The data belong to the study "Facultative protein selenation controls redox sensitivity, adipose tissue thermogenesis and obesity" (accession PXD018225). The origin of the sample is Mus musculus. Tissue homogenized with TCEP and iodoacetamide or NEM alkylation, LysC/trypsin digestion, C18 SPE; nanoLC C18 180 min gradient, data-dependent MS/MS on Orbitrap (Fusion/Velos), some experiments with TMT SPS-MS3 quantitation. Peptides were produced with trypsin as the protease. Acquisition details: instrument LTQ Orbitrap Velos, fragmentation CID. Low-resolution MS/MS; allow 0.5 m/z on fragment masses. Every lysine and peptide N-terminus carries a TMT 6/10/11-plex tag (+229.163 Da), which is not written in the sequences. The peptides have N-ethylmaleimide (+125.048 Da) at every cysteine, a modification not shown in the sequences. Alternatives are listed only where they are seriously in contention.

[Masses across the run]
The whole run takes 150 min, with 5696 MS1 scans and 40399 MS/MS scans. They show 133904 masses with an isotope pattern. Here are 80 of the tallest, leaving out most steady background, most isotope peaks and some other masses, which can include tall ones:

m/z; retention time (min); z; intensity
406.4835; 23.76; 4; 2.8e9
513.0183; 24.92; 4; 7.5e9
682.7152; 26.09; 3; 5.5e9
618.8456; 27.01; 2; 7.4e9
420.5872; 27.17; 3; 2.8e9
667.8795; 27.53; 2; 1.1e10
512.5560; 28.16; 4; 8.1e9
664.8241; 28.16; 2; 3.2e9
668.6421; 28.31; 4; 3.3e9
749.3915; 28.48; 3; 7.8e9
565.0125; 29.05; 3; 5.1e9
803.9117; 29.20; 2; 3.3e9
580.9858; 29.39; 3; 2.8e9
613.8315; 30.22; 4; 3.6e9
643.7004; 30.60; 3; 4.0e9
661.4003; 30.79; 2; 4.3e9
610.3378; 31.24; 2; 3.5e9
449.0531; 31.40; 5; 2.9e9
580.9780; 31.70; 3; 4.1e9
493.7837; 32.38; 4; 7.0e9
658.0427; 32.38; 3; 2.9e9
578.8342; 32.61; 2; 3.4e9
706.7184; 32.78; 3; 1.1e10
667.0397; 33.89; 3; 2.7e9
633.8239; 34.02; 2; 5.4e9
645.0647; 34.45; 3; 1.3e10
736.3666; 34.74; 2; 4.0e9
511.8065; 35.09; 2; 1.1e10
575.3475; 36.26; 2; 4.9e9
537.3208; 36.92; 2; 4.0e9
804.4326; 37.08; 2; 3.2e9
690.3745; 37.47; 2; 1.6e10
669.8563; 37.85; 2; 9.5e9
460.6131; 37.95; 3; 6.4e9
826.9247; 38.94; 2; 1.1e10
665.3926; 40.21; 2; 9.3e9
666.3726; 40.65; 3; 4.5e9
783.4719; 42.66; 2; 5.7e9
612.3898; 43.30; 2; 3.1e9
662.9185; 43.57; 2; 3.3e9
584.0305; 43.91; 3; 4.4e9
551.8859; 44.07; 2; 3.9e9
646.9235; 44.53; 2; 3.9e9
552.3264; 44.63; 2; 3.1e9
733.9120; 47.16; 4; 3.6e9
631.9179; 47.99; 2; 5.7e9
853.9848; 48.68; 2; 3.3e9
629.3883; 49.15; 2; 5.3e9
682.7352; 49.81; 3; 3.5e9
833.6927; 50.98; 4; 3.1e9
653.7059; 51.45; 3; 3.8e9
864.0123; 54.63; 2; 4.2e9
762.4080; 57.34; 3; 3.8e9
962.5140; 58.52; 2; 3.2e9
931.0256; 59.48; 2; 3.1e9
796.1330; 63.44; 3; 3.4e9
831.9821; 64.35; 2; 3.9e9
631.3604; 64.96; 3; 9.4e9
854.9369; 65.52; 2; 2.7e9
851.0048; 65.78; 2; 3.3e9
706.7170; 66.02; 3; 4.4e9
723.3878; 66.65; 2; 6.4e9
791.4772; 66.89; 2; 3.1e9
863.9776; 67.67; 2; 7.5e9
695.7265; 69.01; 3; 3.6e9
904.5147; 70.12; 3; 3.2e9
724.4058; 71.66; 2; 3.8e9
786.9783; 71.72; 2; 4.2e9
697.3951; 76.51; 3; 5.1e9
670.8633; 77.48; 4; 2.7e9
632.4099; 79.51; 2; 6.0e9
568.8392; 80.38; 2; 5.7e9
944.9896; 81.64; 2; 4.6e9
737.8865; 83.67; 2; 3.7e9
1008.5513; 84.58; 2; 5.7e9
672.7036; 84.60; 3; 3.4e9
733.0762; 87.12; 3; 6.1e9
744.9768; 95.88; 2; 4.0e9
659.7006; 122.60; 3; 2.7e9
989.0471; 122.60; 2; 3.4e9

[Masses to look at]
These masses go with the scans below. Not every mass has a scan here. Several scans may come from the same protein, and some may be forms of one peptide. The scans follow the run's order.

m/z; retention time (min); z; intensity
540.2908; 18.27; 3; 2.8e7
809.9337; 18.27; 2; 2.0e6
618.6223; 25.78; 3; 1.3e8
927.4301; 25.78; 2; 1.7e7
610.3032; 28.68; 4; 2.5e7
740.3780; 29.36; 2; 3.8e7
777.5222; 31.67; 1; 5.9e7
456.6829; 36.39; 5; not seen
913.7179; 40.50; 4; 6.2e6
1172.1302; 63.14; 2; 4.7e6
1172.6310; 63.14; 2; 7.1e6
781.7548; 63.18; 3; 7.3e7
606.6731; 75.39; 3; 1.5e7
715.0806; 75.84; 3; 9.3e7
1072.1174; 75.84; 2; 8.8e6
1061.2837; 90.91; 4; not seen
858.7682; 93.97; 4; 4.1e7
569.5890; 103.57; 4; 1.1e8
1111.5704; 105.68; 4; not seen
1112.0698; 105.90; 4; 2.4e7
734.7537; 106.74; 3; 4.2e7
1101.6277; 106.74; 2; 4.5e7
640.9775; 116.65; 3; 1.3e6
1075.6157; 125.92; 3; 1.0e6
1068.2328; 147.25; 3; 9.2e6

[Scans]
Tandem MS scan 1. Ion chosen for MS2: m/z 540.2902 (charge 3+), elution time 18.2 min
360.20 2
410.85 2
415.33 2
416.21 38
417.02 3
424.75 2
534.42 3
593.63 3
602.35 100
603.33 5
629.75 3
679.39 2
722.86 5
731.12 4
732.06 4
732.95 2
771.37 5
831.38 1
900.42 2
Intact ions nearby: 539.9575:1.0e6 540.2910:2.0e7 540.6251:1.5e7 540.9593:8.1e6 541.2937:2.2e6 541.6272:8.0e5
Matches: {"ADFREPNAQVSR": 0.99}
Protein: OCIA domain-containing protein 1 (Ociad1, Q9CRD0)
Fragment assignments: 771.37 is y7 | 900.42 is y8 | 602.35 is y10^2 | 416.21 is b2 | 424.75 is b5^2 | 629.75 is b9^2 | 679.39 is b10^2 | 722.86 is b11^2 | 534.42 is p-H2O^3 | 417.02 is b2 isotope

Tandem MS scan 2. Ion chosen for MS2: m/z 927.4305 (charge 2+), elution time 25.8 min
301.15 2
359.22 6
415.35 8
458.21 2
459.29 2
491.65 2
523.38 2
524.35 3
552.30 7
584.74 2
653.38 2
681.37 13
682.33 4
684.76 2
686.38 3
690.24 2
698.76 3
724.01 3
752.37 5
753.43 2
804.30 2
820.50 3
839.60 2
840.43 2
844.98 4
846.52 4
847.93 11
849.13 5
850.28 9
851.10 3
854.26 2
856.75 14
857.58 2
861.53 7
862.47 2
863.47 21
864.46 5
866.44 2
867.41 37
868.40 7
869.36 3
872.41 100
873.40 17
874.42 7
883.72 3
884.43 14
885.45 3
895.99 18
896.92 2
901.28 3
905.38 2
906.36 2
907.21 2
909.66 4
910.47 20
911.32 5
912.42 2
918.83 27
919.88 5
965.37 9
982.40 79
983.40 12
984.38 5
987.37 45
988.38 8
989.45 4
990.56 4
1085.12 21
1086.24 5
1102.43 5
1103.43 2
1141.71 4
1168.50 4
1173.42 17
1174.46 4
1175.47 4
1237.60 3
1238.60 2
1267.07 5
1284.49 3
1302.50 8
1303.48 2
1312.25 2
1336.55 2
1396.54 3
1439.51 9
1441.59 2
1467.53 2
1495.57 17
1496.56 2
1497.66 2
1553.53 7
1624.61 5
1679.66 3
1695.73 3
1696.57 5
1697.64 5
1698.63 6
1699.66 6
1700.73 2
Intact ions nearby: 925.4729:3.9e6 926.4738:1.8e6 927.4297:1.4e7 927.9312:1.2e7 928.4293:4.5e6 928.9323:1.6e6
Matches: {"ANHEADDWCVPSR": 0.99}
Protein: [Pyruvate dehydrogenase (acetyl-transferring)] kinase isozyme 1, mitochondrial (Pdk1, Q8BFP9)
Fragment assignments: 359.22 is y3 | 458.21 is y4 | 686.38 is y5 | 872.41 is y6 | 987.37 is y7 | 1102.43 is y8 | 1173.42 is y9 | 1302.50 is y10 | 1439.51 is y11 | 1553.53 is y12 | 301.15 is b1 | 415.35 is b2 | 552.30 is b3 | 681.37 is b4 | 752.37 is b5 | 867.41 is b6 | 982.40 is b7 | 1168.50 is b8 | 1396.54 is b9 | 1495.57 is b10 | 1679.66 is b12 | 1284.49 is y10-H2O | 850.28 is b6-NH3 | 965.37 is b7-NH3 | 524.35 is a3 | 653.38 is a4 | 682.33 is b4 isotope | 753.43 is b5 isotope | 851.10 is b6-NH3 isotope | 868.40 is b6 isotope | 873.40 is y6 isotope | 983.40 is b7 isotope | 988.38 is y7 isotope | 1103.43 is y8 isotope | 1174.46 is y9 isotope | 1303.48 is y10 isotope | 1496.56 is b10 isotope

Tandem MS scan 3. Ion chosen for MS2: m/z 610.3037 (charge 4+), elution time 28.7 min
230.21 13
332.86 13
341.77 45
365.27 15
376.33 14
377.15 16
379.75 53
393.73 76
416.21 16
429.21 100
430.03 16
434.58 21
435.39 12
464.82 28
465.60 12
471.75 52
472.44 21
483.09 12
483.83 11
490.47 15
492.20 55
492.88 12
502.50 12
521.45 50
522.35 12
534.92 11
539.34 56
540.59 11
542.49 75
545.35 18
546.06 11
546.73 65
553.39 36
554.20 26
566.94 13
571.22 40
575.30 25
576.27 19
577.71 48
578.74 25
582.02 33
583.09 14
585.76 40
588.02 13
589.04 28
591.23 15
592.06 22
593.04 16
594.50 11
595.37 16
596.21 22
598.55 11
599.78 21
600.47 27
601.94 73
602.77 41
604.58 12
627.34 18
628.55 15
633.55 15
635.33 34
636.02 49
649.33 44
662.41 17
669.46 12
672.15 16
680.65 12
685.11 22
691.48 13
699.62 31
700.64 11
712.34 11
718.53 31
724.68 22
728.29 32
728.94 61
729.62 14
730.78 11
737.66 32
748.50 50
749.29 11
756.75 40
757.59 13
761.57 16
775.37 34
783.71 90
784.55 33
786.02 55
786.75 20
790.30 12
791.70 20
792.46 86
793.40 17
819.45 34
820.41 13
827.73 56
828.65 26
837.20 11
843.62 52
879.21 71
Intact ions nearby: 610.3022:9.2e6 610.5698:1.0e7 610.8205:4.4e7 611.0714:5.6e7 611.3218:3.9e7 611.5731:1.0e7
Matches: {"AN(+0.98)HEADDWCVPSREPK": 0.95}
Protein: [Pyruvate dehydrogenase (acetyl-transferring)] kinase isozyme 1, mitochondrial (Pdk1, Q8BFP9)
Fragment assignments: 376.33 is y1 | 635.33 is y8^2 | 728.29 is y9^2 | 786.02 is y10^2 | 843.62 is y11^2 | 879.21 is y12^2 | 416.21 is b2 | 553.39 is b3 | 341.77 is b4^2 | 492.20 is b7^2 | 585.76 is b8^2 | 699.62 is b9^2

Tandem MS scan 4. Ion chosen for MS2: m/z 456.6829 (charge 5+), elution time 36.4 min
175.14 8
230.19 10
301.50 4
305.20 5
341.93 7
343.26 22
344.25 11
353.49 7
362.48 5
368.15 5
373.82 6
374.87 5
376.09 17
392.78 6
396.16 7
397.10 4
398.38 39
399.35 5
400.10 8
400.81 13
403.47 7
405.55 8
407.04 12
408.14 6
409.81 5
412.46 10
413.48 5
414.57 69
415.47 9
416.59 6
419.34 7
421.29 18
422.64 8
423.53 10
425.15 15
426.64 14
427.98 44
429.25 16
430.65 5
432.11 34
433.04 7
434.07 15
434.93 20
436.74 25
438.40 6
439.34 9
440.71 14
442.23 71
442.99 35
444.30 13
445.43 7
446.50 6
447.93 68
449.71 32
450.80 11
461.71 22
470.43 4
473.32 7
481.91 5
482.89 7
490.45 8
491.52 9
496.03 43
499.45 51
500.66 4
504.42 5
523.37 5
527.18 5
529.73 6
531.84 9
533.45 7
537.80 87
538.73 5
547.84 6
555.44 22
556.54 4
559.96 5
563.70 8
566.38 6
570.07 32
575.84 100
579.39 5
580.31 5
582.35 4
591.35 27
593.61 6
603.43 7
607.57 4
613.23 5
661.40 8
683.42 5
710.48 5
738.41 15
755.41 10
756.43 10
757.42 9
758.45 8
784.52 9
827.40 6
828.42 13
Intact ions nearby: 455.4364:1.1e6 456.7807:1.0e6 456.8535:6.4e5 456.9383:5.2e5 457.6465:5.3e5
Matches: not identified

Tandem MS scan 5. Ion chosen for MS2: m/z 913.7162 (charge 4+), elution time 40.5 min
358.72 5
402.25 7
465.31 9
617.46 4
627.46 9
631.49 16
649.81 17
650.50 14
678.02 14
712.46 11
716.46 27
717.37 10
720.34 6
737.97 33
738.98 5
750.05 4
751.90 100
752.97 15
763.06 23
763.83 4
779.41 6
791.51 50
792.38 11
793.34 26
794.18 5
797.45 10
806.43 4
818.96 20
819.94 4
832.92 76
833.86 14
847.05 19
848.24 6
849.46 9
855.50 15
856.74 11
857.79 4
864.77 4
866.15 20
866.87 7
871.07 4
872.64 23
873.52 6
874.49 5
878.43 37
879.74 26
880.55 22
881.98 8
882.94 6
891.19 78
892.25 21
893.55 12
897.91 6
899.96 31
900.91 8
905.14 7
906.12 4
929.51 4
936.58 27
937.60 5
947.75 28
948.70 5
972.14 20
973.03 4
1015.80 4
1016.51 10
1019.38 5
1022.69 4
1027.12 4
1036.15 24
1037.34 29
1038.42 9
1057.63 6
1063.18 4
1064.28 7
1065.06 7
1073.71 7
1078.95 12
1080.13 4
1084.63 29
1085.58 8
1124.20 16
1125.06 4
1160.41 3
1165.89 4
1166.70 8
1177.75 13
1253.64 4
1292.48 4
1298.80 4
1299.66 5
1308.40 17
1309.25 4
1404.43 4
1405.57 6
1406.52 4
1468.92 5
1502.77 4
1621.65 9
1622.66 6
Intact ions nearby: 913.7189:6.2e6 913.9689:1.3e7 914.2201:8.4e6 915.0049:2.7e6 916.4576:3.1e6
Matches: {"SASMNESTPTGITDHIAQGPEPNLEESPKR": 0.99}
Protein: OCIA domain-containing protein 1 (Ociad1, Q9CRD0)
Fragment assignments: 716.46 is y4 | 358.72 is y4^2 | 1298.80 is y9 | 649.81 is y9^2 | 763.06 is y11^2 | 791.51 is y12^2 | 855.50 is y13^2 | 891.19 is y14^2 | 947.75 is y15^2 | 678.02 is y16^3 | 1073.71 is y17^2 | 1124.20 is y18^2 | 1308.40 is y22^2 | 872.64 is y22^3 | 720.34 is b5 | 849.46 is b6 | 1037.34 is b8 | 1292.48 is b11 | 1405.57 is b12 | 1621.65 is b14 | 879.74 is b15^2 | 972.14 is b17^2 | 1036.15 is b18^2 | 1177.75 is b21^2 | 1404.43 is b25^2 | 1468.92 is b26^2 | 1019.38 is b8-H2O | 936.58 is b16^2 or b7 | 1016.51 is y16^2 or y26^3 | 717.37 is y4 isotope | 1038.42 is b8 isotope | 1406.52 is b12 isotope | 1622.66 is b14 isotope

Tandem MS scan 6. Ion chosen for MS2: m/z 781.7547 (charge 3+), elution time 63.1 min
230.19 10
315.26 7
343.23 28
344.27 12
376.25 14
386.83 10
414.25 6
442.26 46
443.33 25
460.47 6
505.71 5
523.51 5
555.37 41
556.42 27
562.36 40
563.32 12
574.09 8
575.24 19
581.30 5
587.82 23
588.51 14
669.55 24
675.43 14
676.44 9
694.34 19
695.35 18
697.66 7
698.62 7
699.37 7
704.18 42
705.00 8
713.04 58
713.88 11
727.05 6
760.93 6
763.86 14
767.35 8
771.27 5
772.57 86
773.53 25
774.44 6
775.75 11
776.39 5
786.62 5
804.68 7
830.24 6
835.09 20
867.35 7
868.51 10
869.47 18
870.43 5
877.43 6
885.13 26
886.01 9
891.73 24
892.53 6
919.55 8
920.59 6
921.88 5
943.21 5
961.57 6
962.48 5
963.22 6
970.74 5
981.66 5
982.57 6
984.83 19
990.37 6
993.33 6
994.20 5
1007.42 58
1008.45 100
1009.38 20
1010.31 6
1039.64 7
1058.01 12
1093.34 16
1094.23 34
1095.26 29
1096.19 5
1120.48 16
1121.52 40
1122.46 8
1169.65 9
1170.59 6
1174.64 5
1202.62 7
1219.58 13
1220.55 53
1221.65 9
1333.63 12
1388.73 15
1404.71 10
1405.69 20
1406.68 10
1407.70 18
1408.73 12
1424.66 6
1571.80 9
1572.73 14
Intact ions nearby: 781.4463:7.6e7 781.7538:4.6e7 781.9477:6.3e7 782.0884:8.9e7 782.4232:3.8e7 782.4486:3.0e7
Matches: {"ETDRGVSAEYSFPLWK": 0.99}
Protein: Sorting and assembly machinery component 50 homolog (Samm50, Q8BGH2)
Fragment assignments: 376.25 is y1 | 562.36 is y2 | 675.43 is y3 | 772.57 is y4 | 386.83 is y4^2 | 919.55 is y5 | 1169.65 is y7 | 885.13 is y13^2 | 993.33 is y15^2 | 575.24 is b3 | 523.51 is b8^2 | 1174.64 is b9 | 587.82 is b9^2 | 669.55 is b10^2 | 1424.66 is b11 | 713.04 is b11^2 | 1571.80 is b12 | 786.62 is b12^2 | 835.09 is b13^2 | 891.73 is b14^2 | 984.83 is b15^2 | 442.26 is b2-H2O | 869.47 is b6-H2O | 775.75 is p-H2O^3 | 563.32 is y2 isotope | 773.53 is y4 isotope | 1170.59 is y7 isotope

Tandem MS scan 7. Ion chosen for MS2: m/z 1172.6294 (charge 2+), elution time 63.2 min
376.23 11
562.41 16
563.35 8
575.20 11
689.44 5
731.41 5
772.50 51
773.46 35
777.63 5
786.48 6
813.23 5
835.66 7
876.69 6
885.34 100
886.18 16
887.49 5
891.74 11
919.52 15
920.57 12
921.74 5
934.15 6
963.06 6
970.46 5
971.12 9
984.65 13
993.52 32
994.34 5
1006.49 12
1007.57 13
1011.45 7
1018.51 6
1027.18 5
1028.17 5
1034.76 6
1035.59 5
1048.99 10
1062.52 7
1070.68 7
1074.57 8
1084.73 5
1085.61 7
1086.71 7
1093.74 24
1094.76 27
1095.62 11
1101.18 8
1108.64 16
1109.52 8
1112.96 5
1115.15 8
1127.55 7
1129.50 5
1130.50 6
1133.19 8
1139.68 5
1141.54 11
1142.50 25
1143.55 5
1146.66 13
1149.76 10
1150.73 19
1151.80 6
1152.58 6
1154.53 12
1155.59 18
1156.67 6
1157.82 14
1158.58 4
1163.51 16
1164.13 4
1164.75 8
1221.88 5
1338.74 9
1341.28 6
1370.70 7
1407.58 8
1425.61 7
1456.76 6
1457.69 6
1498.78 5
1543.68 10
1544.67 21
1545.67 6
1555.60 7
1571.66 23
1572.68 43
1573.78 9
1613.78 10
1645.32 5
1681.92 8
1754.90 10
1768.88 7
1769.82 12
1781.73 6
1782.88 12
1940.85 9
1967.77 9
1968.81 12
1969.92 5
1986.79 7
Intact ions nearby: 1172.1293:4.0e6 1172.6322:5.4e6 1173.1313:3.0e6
Matches: {"ETDRGVSAEYSFPLWK picked at isotope +1": 0.99}
Protein: Sorting and assembly machinery component 50 homolog (Samm50, Q8BGH2)
Fragment assignments: 376.23 is y1 | 562.41 is y2 | 772.50 is y4 | 919.52 is y5 | 1006.49 is y6 | 1456.76 is y10 | 1768.88 is y13 | 885.34 is y13^2 | 993.52 is y15^2 | 575.20 is b3 | 731.41 is b4 | 887.49 is b6 | 1571.66 is b12 | 1781.73 is b14 | 1967.77 is b15 | 1152.58 is y7-NH3 | 1407.58 is b11-NH3 | 1146.66 is a9 | 1543.68 is a12 | 563.35 is y2 isotope | 1457.69 is y10 isotope | 1968.81 is b15 isotope

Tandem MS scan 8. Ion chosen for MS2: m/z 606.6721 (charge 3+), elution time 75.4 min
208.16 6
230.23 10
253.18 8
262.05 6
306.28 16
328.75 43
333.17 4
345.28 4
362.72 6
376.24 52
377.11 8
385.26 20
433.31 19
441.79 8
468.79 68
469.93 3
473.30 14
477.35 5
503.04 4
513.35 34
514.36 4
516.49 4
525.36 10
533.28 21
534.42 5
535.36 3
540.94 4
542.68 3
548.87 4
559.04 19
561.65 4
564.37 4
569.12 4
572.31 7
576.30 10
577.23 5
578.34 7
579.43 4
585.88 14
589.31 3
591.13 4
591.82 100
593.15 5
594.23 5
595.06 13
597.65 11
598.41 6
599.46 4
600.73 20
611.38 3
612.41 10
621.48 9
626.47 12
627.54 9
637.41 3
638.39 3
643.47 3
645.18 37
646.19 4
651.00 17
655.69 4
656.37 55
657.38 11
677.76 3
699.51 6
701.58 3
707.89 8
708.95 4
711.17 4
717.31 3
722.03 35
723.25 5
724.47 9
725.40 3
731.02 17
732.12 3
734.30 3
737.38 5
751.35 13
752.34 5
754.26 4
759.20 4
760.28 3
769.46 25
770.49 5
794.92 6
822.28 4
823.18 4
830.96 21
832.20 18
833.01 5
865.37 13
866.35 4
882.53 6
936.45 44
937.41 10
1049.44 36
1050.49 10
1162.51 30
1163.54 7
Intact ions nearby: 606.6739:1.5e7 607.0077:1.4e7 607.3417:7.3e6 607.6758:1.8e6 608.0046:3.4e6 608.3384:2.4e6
Matches: {"YSSRAAALFMDK": 0.65, "other": 0.35}
Protein: ADP-ribosylation factor GTPase-activating protein 1 (Arfgap1, Q6PB94), if the peptide is right
Fragment assignments: 376.24 is y1 | 769.46 is y4 | 385.26 is y4^2 | 882.53 is y5 | 477.35 is y6^2 | 626.47 is y9^2 | 433.31 is b6^2 | 936.45 is b7 | 468.79 is b7^2 | 1049.44 is b8 | 525.36 is b8^2 | 722.03 is b11^2 | 473.30 is y2-H2O | 751.35 is y4-H2O | 865.37 is b6 or y5-NH3 | 600.73 is p-H2O^3 | 377.11 is y1 isotope | 770.49 is y4 isotope | 937.41 is b7 isotope | 1050.49 is b8 isotope

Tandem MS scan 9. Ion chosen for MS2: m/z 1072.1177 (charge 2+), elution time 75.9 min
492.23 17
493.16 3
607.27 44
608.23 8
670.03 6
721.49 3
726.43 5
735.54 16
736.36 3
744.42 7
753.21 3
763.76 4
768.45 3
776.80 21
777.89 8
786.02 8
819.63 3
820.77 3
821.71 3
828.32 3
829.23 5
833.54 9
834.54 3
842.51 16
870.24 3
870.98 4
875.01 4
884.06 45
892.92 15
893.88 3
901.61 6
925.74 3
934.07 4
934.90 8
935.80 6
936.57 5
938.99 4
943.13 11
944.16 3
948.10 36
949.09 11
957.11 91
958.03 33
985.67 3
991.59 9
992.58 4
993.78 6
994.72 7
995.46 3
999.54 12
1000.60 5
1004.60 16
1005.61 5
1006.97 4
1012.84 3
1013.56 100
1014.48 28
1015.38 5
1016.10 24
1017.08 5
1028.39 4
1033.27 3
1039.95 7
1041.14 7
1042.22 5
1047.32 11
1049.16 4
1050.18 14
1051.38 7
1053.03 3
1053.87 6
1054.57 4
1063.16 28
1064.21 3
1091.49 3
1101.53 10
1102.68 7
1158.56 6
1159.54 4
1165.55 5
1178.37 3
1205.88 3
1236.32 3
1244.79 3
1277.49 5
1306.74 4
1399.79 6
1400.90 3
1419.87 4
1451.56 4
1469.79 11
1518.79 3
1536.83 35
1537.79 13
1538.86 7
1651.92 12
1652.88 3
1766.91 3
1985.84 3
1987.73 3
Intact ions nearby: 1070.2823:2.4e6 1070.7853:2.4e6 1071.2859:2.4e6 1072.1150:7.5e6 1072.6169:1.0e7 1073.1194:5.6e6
Matches: {"FDDHKGPTITLTQIV": 0.99}
Protein: V-type proton ATPase subunit S1 (Atp6ap1, Q9R1Q9)
Fragment assignments: 985.67 is y9 | 1399.79 is y11 | 1536.83 is y12 | 1651.92 is y13 | 884.06 is y14^2 | 492.23 is b2 | 607.27 is b3 | 744.42 is b4 | 1101.53 is b5 | 1158.56 is b6 | 1469.79 is b9 | 735.54 is b9^2 | 842.51 is b11^2 | 892.92 is b12^2 | 957.11 is b13^2 | 1013.56 is b14^2 | 833.54 is b11-H2O^2 | 948.10 is b13-H2O^2 | 1004.60 is b14-H2O^2 | 1063.16 is p-H2O^2 | 493.16 is b2 isotope | 608.23 is b3 isotope | 1102.68 is b5 isotope | 1159.54 is b6 isotope | 1400.90 is y11 isotope | 1537.79 is y12 isotope | 1652.88 is y13 isotope

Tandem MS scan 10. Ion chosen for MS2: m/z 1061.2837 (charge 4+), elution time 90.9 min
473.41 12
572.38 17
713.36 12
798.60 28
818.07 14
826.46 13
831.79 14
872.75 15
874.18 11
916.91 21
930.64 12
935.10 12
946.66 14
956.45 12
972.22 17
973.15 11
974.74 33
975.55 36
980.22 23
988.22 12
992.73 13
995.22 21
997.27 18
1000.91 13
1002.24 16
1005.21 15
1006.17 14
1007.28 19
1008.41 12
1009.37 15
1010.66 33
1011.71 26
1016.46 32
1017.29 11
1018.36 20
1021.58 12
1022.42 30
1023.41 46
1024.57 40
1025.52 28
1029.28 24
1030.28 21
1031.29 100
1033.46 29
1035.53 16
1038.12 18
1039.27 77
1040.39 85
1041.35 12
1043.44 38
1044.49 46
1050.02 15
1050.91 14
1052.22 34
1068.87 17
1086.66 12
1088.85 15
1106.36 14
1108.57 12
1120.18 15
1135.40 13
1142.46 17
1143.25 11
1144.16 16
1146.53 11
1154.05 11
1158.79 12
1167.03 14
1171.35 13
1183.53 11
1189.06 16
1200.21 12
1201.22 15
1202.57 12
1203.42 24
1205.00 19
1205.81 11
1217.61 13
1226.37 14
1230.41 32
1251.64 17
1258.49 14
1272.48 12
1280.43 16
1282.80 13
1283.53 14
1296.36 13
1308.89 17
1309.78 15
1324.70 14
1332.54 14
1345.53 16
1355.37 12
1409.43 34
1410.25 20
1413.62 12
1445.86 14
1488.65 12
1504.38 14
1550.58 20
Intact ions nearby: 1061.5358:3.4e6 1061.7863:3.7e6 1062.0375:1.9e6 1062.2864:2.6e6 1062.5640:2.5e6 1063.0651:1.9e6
Matches: {"YEPIPFSASMNESTPTGITDHIAQGPEPNLEESPK": 0.90}
Protein: OCIA domain-containing protein 1 (Ociad1, Q9CRD0)
Fragment assignments: 473.41 is y2 | 1142.46 is y8 | 1230.41 is y21^2 | 1445.86 is y25^2 | 1409.43 is b24^2

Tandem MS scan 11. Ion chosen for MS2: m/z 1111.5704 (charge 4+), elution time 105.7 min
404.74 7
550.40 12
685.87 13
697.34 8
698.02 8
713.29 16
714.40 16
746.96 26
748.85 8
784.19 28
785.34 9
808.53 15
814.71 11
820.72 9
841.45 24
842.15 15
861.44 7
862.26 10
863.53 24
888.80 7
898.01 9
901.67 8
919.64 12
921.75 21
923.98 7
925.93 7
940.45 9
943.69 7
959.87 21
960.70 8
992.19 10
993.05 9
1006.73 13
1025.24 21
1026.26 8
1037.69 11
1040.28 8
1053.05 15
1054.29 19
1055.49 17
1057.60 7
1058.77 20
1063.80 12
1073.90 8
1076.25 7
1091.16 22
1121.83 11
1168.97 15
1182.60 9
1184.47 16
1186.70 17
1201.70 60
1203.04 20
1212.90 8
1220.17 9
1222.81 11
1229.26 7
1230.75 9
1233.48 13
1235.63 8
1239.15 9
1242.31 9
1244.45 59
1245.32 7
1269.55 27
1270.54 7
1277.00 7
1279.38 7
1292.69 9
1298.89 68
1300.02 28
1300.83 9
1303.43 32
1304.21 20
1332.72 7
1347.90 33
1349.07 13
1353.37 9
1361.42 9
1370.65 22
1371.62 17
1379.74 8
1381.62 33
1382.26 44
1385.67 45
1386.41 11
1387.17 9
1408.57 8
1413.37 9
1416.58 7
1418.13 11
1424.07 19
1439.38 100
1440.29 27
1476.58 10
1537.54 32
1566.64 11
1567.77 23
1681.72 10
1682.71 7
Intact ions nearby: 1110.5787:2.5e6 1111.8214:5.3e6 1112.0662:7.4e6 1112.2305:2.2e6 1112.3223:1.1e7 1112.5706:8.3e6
Matches: {"HNDVIPTMAQGVTEYKESFGVDPVTSQNVQYFLDR": 0.99}
Protein: [Pyruvate dehydrogenase (acetyl-transferring)] kinase isozyme 1, mitochondrial (Pdk1, Q8BFP9)
Fragment assignments: 550.40 is y4 | 713.29 is y5 | 841.45 is y6 | 940.45 is y7 | 1182.60 is y9 | 1269.55 is y10 | 1370.65 is y11 | 685.87 is y11^2 | 1566.64 is y13 | 1681.72 is y14 | 919.64 is y16^2 | 1361.42 is y21^2 | 1476.58 is y23^2 | 1212.90 is y30^3 | 808.53 is b5 | 404.74 is b5^2 | 1006.73 is b7 | 697.34 is b11^2 | 746.96 is b12^2 | 862.26 is b14^2 | 943.69 is b15^2 | 1186.70 is b17^2 | 1303.43 is b19^2 | 1381.62 is b21^2 | 921.75 is b21^3 | 1439.38 is b22^2 | 1537.54 is b24^2 | 1201.70 is b29^3 | 1244.45 is b30^3 | 1298.89 is b31^3 | 1347.90 is b32^3 | 1385.67 is b33^3 | 1270.54 is y10 isotope | 1371.62 is y11 isotope | 1682.71 is y14 isotope

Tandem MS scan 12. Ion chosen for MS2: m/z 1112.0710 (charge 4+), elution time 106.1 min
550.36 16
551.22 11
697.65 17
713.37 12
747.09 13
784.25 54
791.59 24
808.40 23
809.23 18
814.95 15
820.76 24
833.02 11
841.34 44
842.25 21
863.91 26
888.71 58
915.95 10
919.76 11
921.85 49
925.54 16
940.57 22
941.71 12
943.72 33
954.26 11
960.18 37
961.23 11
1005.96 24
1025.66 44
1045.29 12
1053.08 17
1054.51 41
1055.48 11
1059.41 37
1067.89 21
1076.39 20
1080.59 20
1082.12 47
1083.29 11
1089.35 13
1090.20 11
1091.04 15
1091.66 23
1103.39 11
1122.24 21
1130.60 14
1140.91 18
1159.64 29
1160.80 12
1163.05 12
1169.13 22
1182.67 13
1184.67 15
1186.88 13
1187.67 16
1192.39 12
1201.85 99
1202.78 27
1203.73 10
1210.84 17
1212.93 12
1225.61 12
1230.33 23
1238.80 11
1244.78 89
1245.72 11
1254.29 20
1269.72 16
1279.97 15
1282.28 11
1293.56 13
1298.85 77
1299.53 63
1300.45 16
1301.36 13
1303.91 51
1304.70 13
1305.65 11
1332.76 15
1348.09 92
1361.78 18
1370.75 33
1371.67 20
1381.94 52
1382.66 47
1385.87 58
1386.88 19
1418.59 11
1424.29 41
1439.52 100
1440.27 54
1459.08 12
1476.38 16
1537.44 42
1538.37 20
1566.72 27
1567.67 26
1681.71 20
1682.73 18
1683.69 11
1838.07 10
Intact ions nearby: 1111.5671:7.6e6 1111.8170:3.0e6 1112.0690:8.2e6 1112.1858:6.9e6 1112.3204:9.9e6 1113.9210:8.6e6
Matches: {"HNDVIPTMAQGVTEYKESFGVDPVTSQNVQYFLDR picked at isotope +2": 0.98}
Protein: [Pyruvate dehydrogenase (acetyl-transferring)] kinase isozyme 1, mitochondrial (Pdk1, Q8BFP9)
Fragment assignments: 550.36 is y4 | 713.37 is y5 | 841.34 is y6 | 940.57 is y7 | 1054.51 is y8 | 1182.67 is y9 | 1269.72 is y10 | 1370.75 is y11 | 1566.72 is y13 | 1681.71 is y14 | 1838.07 is y16 | 1279.97 is y20^2 | 1476.38 is y23^2 | 808.40 is b5 | 747.09 is b12^2 | 943.72 is b15^2 | 1122.24 is b16^2 | 1186.88 is b17^2 | 1230.33 is b18^2 | 1303.91 is b19^2 | 888.71 is b20^3 | 1381.94 is b21^2 | 921.85 is b21^3 | 1439.52 is b22^2 | 960.18 is b22^3 | 1537.44 is b24^2 | 1201.85 is b29^3 | 1298.85 is b31^3 | 1348.09 is b32^3 | 842.25 is y6 isotope | 941.71 is y7 isotope | 1055.48 is y8 isotope | 1371.67 is y11 isotope | 1567.67 is y13 isotope | 1682.73 is y14 isotope

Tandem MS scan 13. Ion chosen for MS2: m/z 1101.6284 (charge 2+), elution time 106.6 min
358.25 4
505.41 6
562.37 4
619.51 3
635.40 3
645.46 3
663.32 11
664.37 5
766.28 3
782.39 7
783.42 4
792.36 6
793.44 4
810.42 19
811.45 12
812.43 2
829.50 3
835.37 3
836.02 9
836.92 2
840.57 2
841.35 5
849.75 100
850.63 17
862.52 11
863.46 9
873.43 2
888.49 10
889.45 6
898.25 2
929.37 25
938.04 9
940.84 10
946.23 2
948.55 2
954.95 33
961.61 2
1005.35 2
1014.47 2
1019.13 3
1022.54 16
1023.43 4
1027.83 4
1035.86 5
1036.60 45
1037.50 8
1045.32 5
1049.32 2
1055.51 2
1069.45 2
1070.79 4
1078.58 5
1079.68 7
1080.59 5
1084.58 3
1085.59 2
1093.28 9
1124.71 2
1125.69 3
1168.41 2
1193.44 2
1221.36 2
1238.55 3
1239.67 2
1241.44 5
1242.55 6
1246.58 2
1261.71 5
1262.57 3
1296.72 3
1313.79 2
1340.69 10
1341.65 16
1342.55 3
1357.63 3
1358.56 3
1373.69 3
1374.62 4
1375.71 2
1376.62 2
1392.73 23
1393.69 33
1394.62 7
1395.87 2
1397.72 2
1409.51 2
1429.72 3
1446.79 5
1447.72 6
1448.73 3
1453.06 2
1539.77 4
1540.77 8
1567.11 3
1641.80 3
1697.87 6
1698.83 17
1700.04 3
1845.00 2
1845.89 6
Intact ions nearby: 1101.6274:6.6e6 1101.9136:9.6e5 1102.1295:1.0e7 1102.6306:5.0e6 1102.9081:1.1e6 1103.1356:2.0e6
Matches: {"QFGTFPGNYVKPLYL": 0.95}
Protein: Sorbin and SH3 domain-containing protein 1 (Sorbs1, Q62417)
Fragment assignments: 862.52 is y5 | 961.61 is y6 | 1124.71 is y7 | 1392.73 is y10 | 1539.77 is y11 | 1845.00 is y14 | 358.25 is b1 | 562.37 is b3 | 663.32 is b4 | 810.42 is b5 | 1078.58 is b8 | 1340.69 is b10 | 954.95 is b13^2 | 645.46 is b4-H2O | 792.36 is b5-H2O | 635.40 is a4 | 782.39 is a5 | 849.75 is y13^2 or b11^2 | 664.37 is b4 isotope | 811.45 is b5 isotope

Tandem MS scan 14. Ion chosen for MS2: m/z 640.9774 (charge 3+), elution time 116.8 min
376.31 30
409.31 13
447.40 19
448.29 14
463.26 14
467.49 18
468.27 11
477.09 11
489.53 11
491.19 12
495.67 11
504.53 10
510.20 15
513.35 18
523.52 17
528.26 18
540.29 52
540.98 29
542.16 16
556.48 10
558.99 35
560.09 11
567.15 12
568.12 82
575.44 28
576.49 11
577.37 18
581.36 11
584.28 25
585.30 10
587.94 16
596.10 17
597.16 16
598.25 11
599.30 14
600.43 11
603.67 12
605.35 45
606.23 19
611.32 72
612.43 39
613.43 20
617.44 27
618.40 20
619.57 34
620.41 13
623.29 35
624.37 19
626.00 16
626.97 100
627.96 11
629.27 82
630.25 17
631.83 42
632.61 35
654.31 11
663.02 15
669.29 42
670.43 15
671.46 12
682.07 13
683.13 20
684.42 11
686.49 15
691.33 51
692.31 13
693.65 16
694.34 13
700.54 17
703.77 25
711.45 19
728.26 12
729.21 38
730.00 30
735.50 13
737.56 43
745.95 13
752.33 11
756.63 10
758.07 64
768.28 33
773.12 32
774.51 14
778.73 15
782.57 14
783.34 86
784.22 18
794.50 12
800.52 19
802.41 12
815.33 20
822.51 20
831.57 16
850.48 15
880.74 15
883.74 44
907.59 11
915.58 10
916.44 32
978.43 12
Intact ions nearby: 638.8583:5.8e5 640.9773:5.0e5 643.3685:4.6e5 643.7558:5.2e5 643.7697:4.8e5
Matches: {"FNFNGDTQVEMSFR": 0.90}
Protein: Sorbin and SH3 domain-containing protein 1 (Sorbs1, Q62417)
Fragment assignments: 409.31 is y3 | 540.29 is y4 | 669.29 is y5 | 768.28 is y6 | 773.12 is y13^2 | 491.19 is b2 | 752.33 is b4 | 513.35 is b7^2 | 626.97 is b9^2 | 691.33 is b10^2 | 800.52 is b12^2 | 670.43 is y5 isotope

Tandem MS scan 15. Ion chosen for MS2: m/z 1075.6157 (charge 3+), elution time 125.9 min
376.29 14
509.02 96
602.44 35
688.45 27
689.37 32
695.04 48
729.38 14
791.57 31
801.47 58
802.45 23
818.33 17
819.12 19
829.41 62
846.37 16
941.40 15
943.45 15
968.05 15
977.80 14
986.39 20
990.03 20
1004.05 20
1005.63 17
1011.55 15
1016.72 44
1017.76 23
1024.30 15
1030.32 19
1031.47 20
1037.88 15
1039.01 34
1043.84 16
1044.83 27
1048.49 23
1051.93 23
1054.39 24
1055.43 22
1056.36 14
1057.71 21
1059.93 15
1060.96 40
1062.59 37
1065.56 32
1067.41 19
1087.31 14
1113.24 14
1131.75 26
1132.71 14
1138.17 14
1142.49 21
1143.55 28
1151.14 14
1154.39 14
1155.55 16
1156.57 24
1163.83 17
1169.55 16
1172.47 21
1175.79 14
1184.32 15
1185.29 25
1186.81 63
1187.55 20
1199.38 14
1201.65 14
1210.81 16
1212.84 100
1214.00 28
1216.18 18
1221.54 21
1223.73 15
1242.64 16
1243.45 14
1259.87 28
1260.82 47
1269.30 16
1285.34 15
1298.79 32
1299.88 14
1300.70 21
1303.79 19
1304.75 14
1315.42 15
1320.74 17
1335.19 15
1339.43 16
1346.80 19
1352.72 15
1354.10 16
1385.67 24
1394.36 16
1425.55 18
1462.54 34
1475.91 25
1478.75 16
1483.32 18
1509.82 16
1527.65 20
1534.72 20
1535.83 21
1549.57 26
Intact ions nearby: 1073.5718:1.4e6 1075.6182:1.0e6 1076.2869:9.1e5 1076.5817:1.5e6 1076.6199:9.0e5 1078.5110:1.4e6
Matches: unidentified

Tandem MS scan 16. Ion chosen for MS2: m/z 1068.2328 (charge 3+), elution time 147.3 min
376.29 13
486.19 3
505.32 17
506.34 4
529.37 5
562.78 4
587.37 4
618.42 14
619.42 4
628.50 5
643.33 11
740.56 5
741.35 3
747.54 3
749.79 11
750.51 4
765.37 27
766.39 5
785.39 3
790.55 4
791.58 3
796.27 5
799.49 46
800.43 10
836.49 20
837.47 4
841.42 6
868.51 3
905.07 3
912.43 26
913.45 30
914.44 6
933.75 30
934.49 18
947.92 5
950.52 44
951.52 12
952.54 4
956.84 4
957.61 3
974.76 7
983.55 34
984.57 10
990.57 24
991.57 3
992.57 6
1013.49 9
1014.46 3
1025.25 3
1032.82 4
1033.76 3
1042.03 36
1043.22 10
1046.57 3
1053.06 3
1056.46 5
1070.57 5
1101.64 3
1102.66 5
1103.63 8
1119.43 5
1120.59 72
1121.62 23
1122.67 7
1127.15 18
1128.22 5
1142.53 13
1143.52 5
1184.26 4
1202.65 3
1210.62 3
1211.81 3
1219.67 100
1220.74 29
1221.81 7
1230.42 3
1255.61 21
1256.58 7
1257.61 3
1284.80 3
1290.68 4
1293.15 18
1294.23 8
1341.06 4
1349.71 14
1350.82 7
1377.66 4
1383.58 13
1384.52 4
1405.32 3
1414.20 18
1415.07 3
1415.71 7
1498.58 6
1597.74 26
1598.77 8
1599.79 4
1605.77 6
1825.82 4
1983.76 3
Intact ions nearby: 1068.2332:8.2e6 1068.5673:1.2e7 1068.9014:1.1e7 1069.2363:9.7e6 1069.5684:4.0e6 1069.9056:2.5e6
Matches: {"AVENPTATEIQDVCSAVGLNAFLEK": 0.99}
Protein: Signal recognition particle 19 kDa protein (Srp19, Q9D104)
Fragment assignments: 376.29 is y1 | 505.32 is y2 | 618.42 is y3 | 765.37 is y4 | 836.49 is y5 | 950.52 is y6 | 1120.59 is y8 | 1219.67 is y9 | 1290.68 is y10 | 1377.66 is y11 | 1605.77 is y12 | 529.37 is b3 | 643.33 is b4 | 841.42 is b6 | 912.43 is b7 | 1013.49 is b8 | 1142.53 is b9 | 1255.61 is b10 | 1383.58 is b11 | 1498.58 is b12 | 749.79 is b12^2 | 1597.74 is b13 | 799.49 is b13^2 | 1825.82 is b14 | 913.45 is b14^2 | 1983.76 is b16 | 992.57 is b16^2 | 1042.03 is b17^2 | 1070.57 is b18^2 | 1127.15 is b19^2 | 1293.15 is b22^2 | 1349.71 is b23^2 | 1414.20 is b24^2 | 1046.57 is y7-NH3 | 1102.66 is y8-H2O | 1103.63 is y8-NH3 | 1202.65 is y9-NH3 | 947.92 is b15-H2O^2 | 983.55 is b16-H2O^2 | 1210.62 is b21-H2O^2 | 506.34 is y2 isotope | 619.42 is y3 isotope | 766.39 is y4 isotope | 837.47 is y5 isotope | 951.52 is y6 isotope | 1014.46 is b8 isotope | 1121.62 is y8 isotope | 1143.52 is b9 isotope | 1220.74 is y9 isotope | 1256.58 is b10 isotope | 1384.52 is b11 isotope | 1598.77 is b13 isotope

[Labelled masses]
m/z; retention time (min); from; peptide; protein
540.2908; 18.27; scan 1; ADFREPNAQVSR; Ociad1
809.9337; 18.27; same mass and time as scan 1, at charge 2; ADFREPNAQVSR; Ociad1
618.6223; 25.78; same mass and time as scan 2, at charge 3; ANHEADDWCVPSR; Pdk1
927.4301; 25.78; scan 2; ANHEADDWCVPSR; Pdk1
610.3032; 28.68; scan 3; AN(+0.98)HEADDWCVPSREPK; Pdk1
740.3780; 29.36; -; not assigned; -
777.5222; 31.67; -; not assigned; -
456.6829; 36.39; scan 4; not assigned; -
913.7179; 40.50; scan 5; SASMNESTPTGITDHIAQGPEPNLEESPKR; Ociad1
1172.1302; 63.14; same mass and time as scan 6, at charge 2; ETDRGVSAEYSFPLWK; Samm50
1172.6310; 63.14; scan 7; ETDRGVSAEYSFPLWK picked at isotope +1; Samm50
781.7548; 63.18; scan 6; ETDRGVSAEYSFPLWK; Samm50
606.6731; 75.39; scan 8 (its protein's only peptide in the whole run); YSSRAAALFMDK (uncertain); Arfgap1, if the peptide is right (rests on one peptide)
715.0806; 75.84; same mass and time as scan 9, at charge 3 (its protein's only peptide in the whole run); FDDHKGPTITLTQIV; Atp6ap1 (rests on one peptide)
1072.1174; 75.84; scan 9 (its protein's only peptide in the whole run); FDDHKGPTITLTQIV; Atp6ap1 (rests on one peptide)
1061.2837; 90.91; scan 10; YEPIPFSASMNESTPTGITDHIAQGPEPNLEESPK; Ociad1
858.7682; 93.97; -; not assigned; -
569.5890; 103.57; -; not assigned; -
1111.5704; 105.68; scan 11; HNDVIPTMAQGVTEYKESFGVDPVTSQNVQYFLDR; Pdk1
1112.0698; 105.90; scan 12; HNDVIPTMAQGVTEYKESFGVDPVTSQNVQYFLDR picked at isotope +2; Pdk1
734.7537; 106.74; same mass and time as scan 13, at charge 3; QFGTFPGNYVKPLYL; Sorbs1
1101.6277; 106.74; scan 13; QFGTFPGNYVKPLYL; Sorbs1
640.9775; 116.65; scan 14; FNFNGDTQVEMSFR; Sorbs1
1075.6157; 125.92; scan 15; not assigned; -
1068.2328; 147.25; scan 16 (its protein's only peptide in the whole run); AVENPTATEIQDVCSAVGLNAFLEK; Srp19 (rests on one peptide)

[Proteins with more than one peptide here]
- Scans 1, 5 and 10: 3 peptides of OCIA domain-containing protein 1 (Ociad1, Q9CRD0). These scans cover residues 5-16 and 161-196 of its 247 residues.
- Scans 2, 3, 11 and 12: 3 peptides of [Pyruvate dehydrogenase (acetyl-transferring)] kinase isozyme 1, mitochondrial (Pdk1, Q8BFP9). These scans cover residues 149-183 and 411-426 of its 434 residues.
- Scans 13 and 14: 2 peptides of Sorbin and SH3 domain-containing protein 1 (Sorbs1, Q62417). These scans cover residues 1132-1145 and 1276-1290 of its 1290 residues.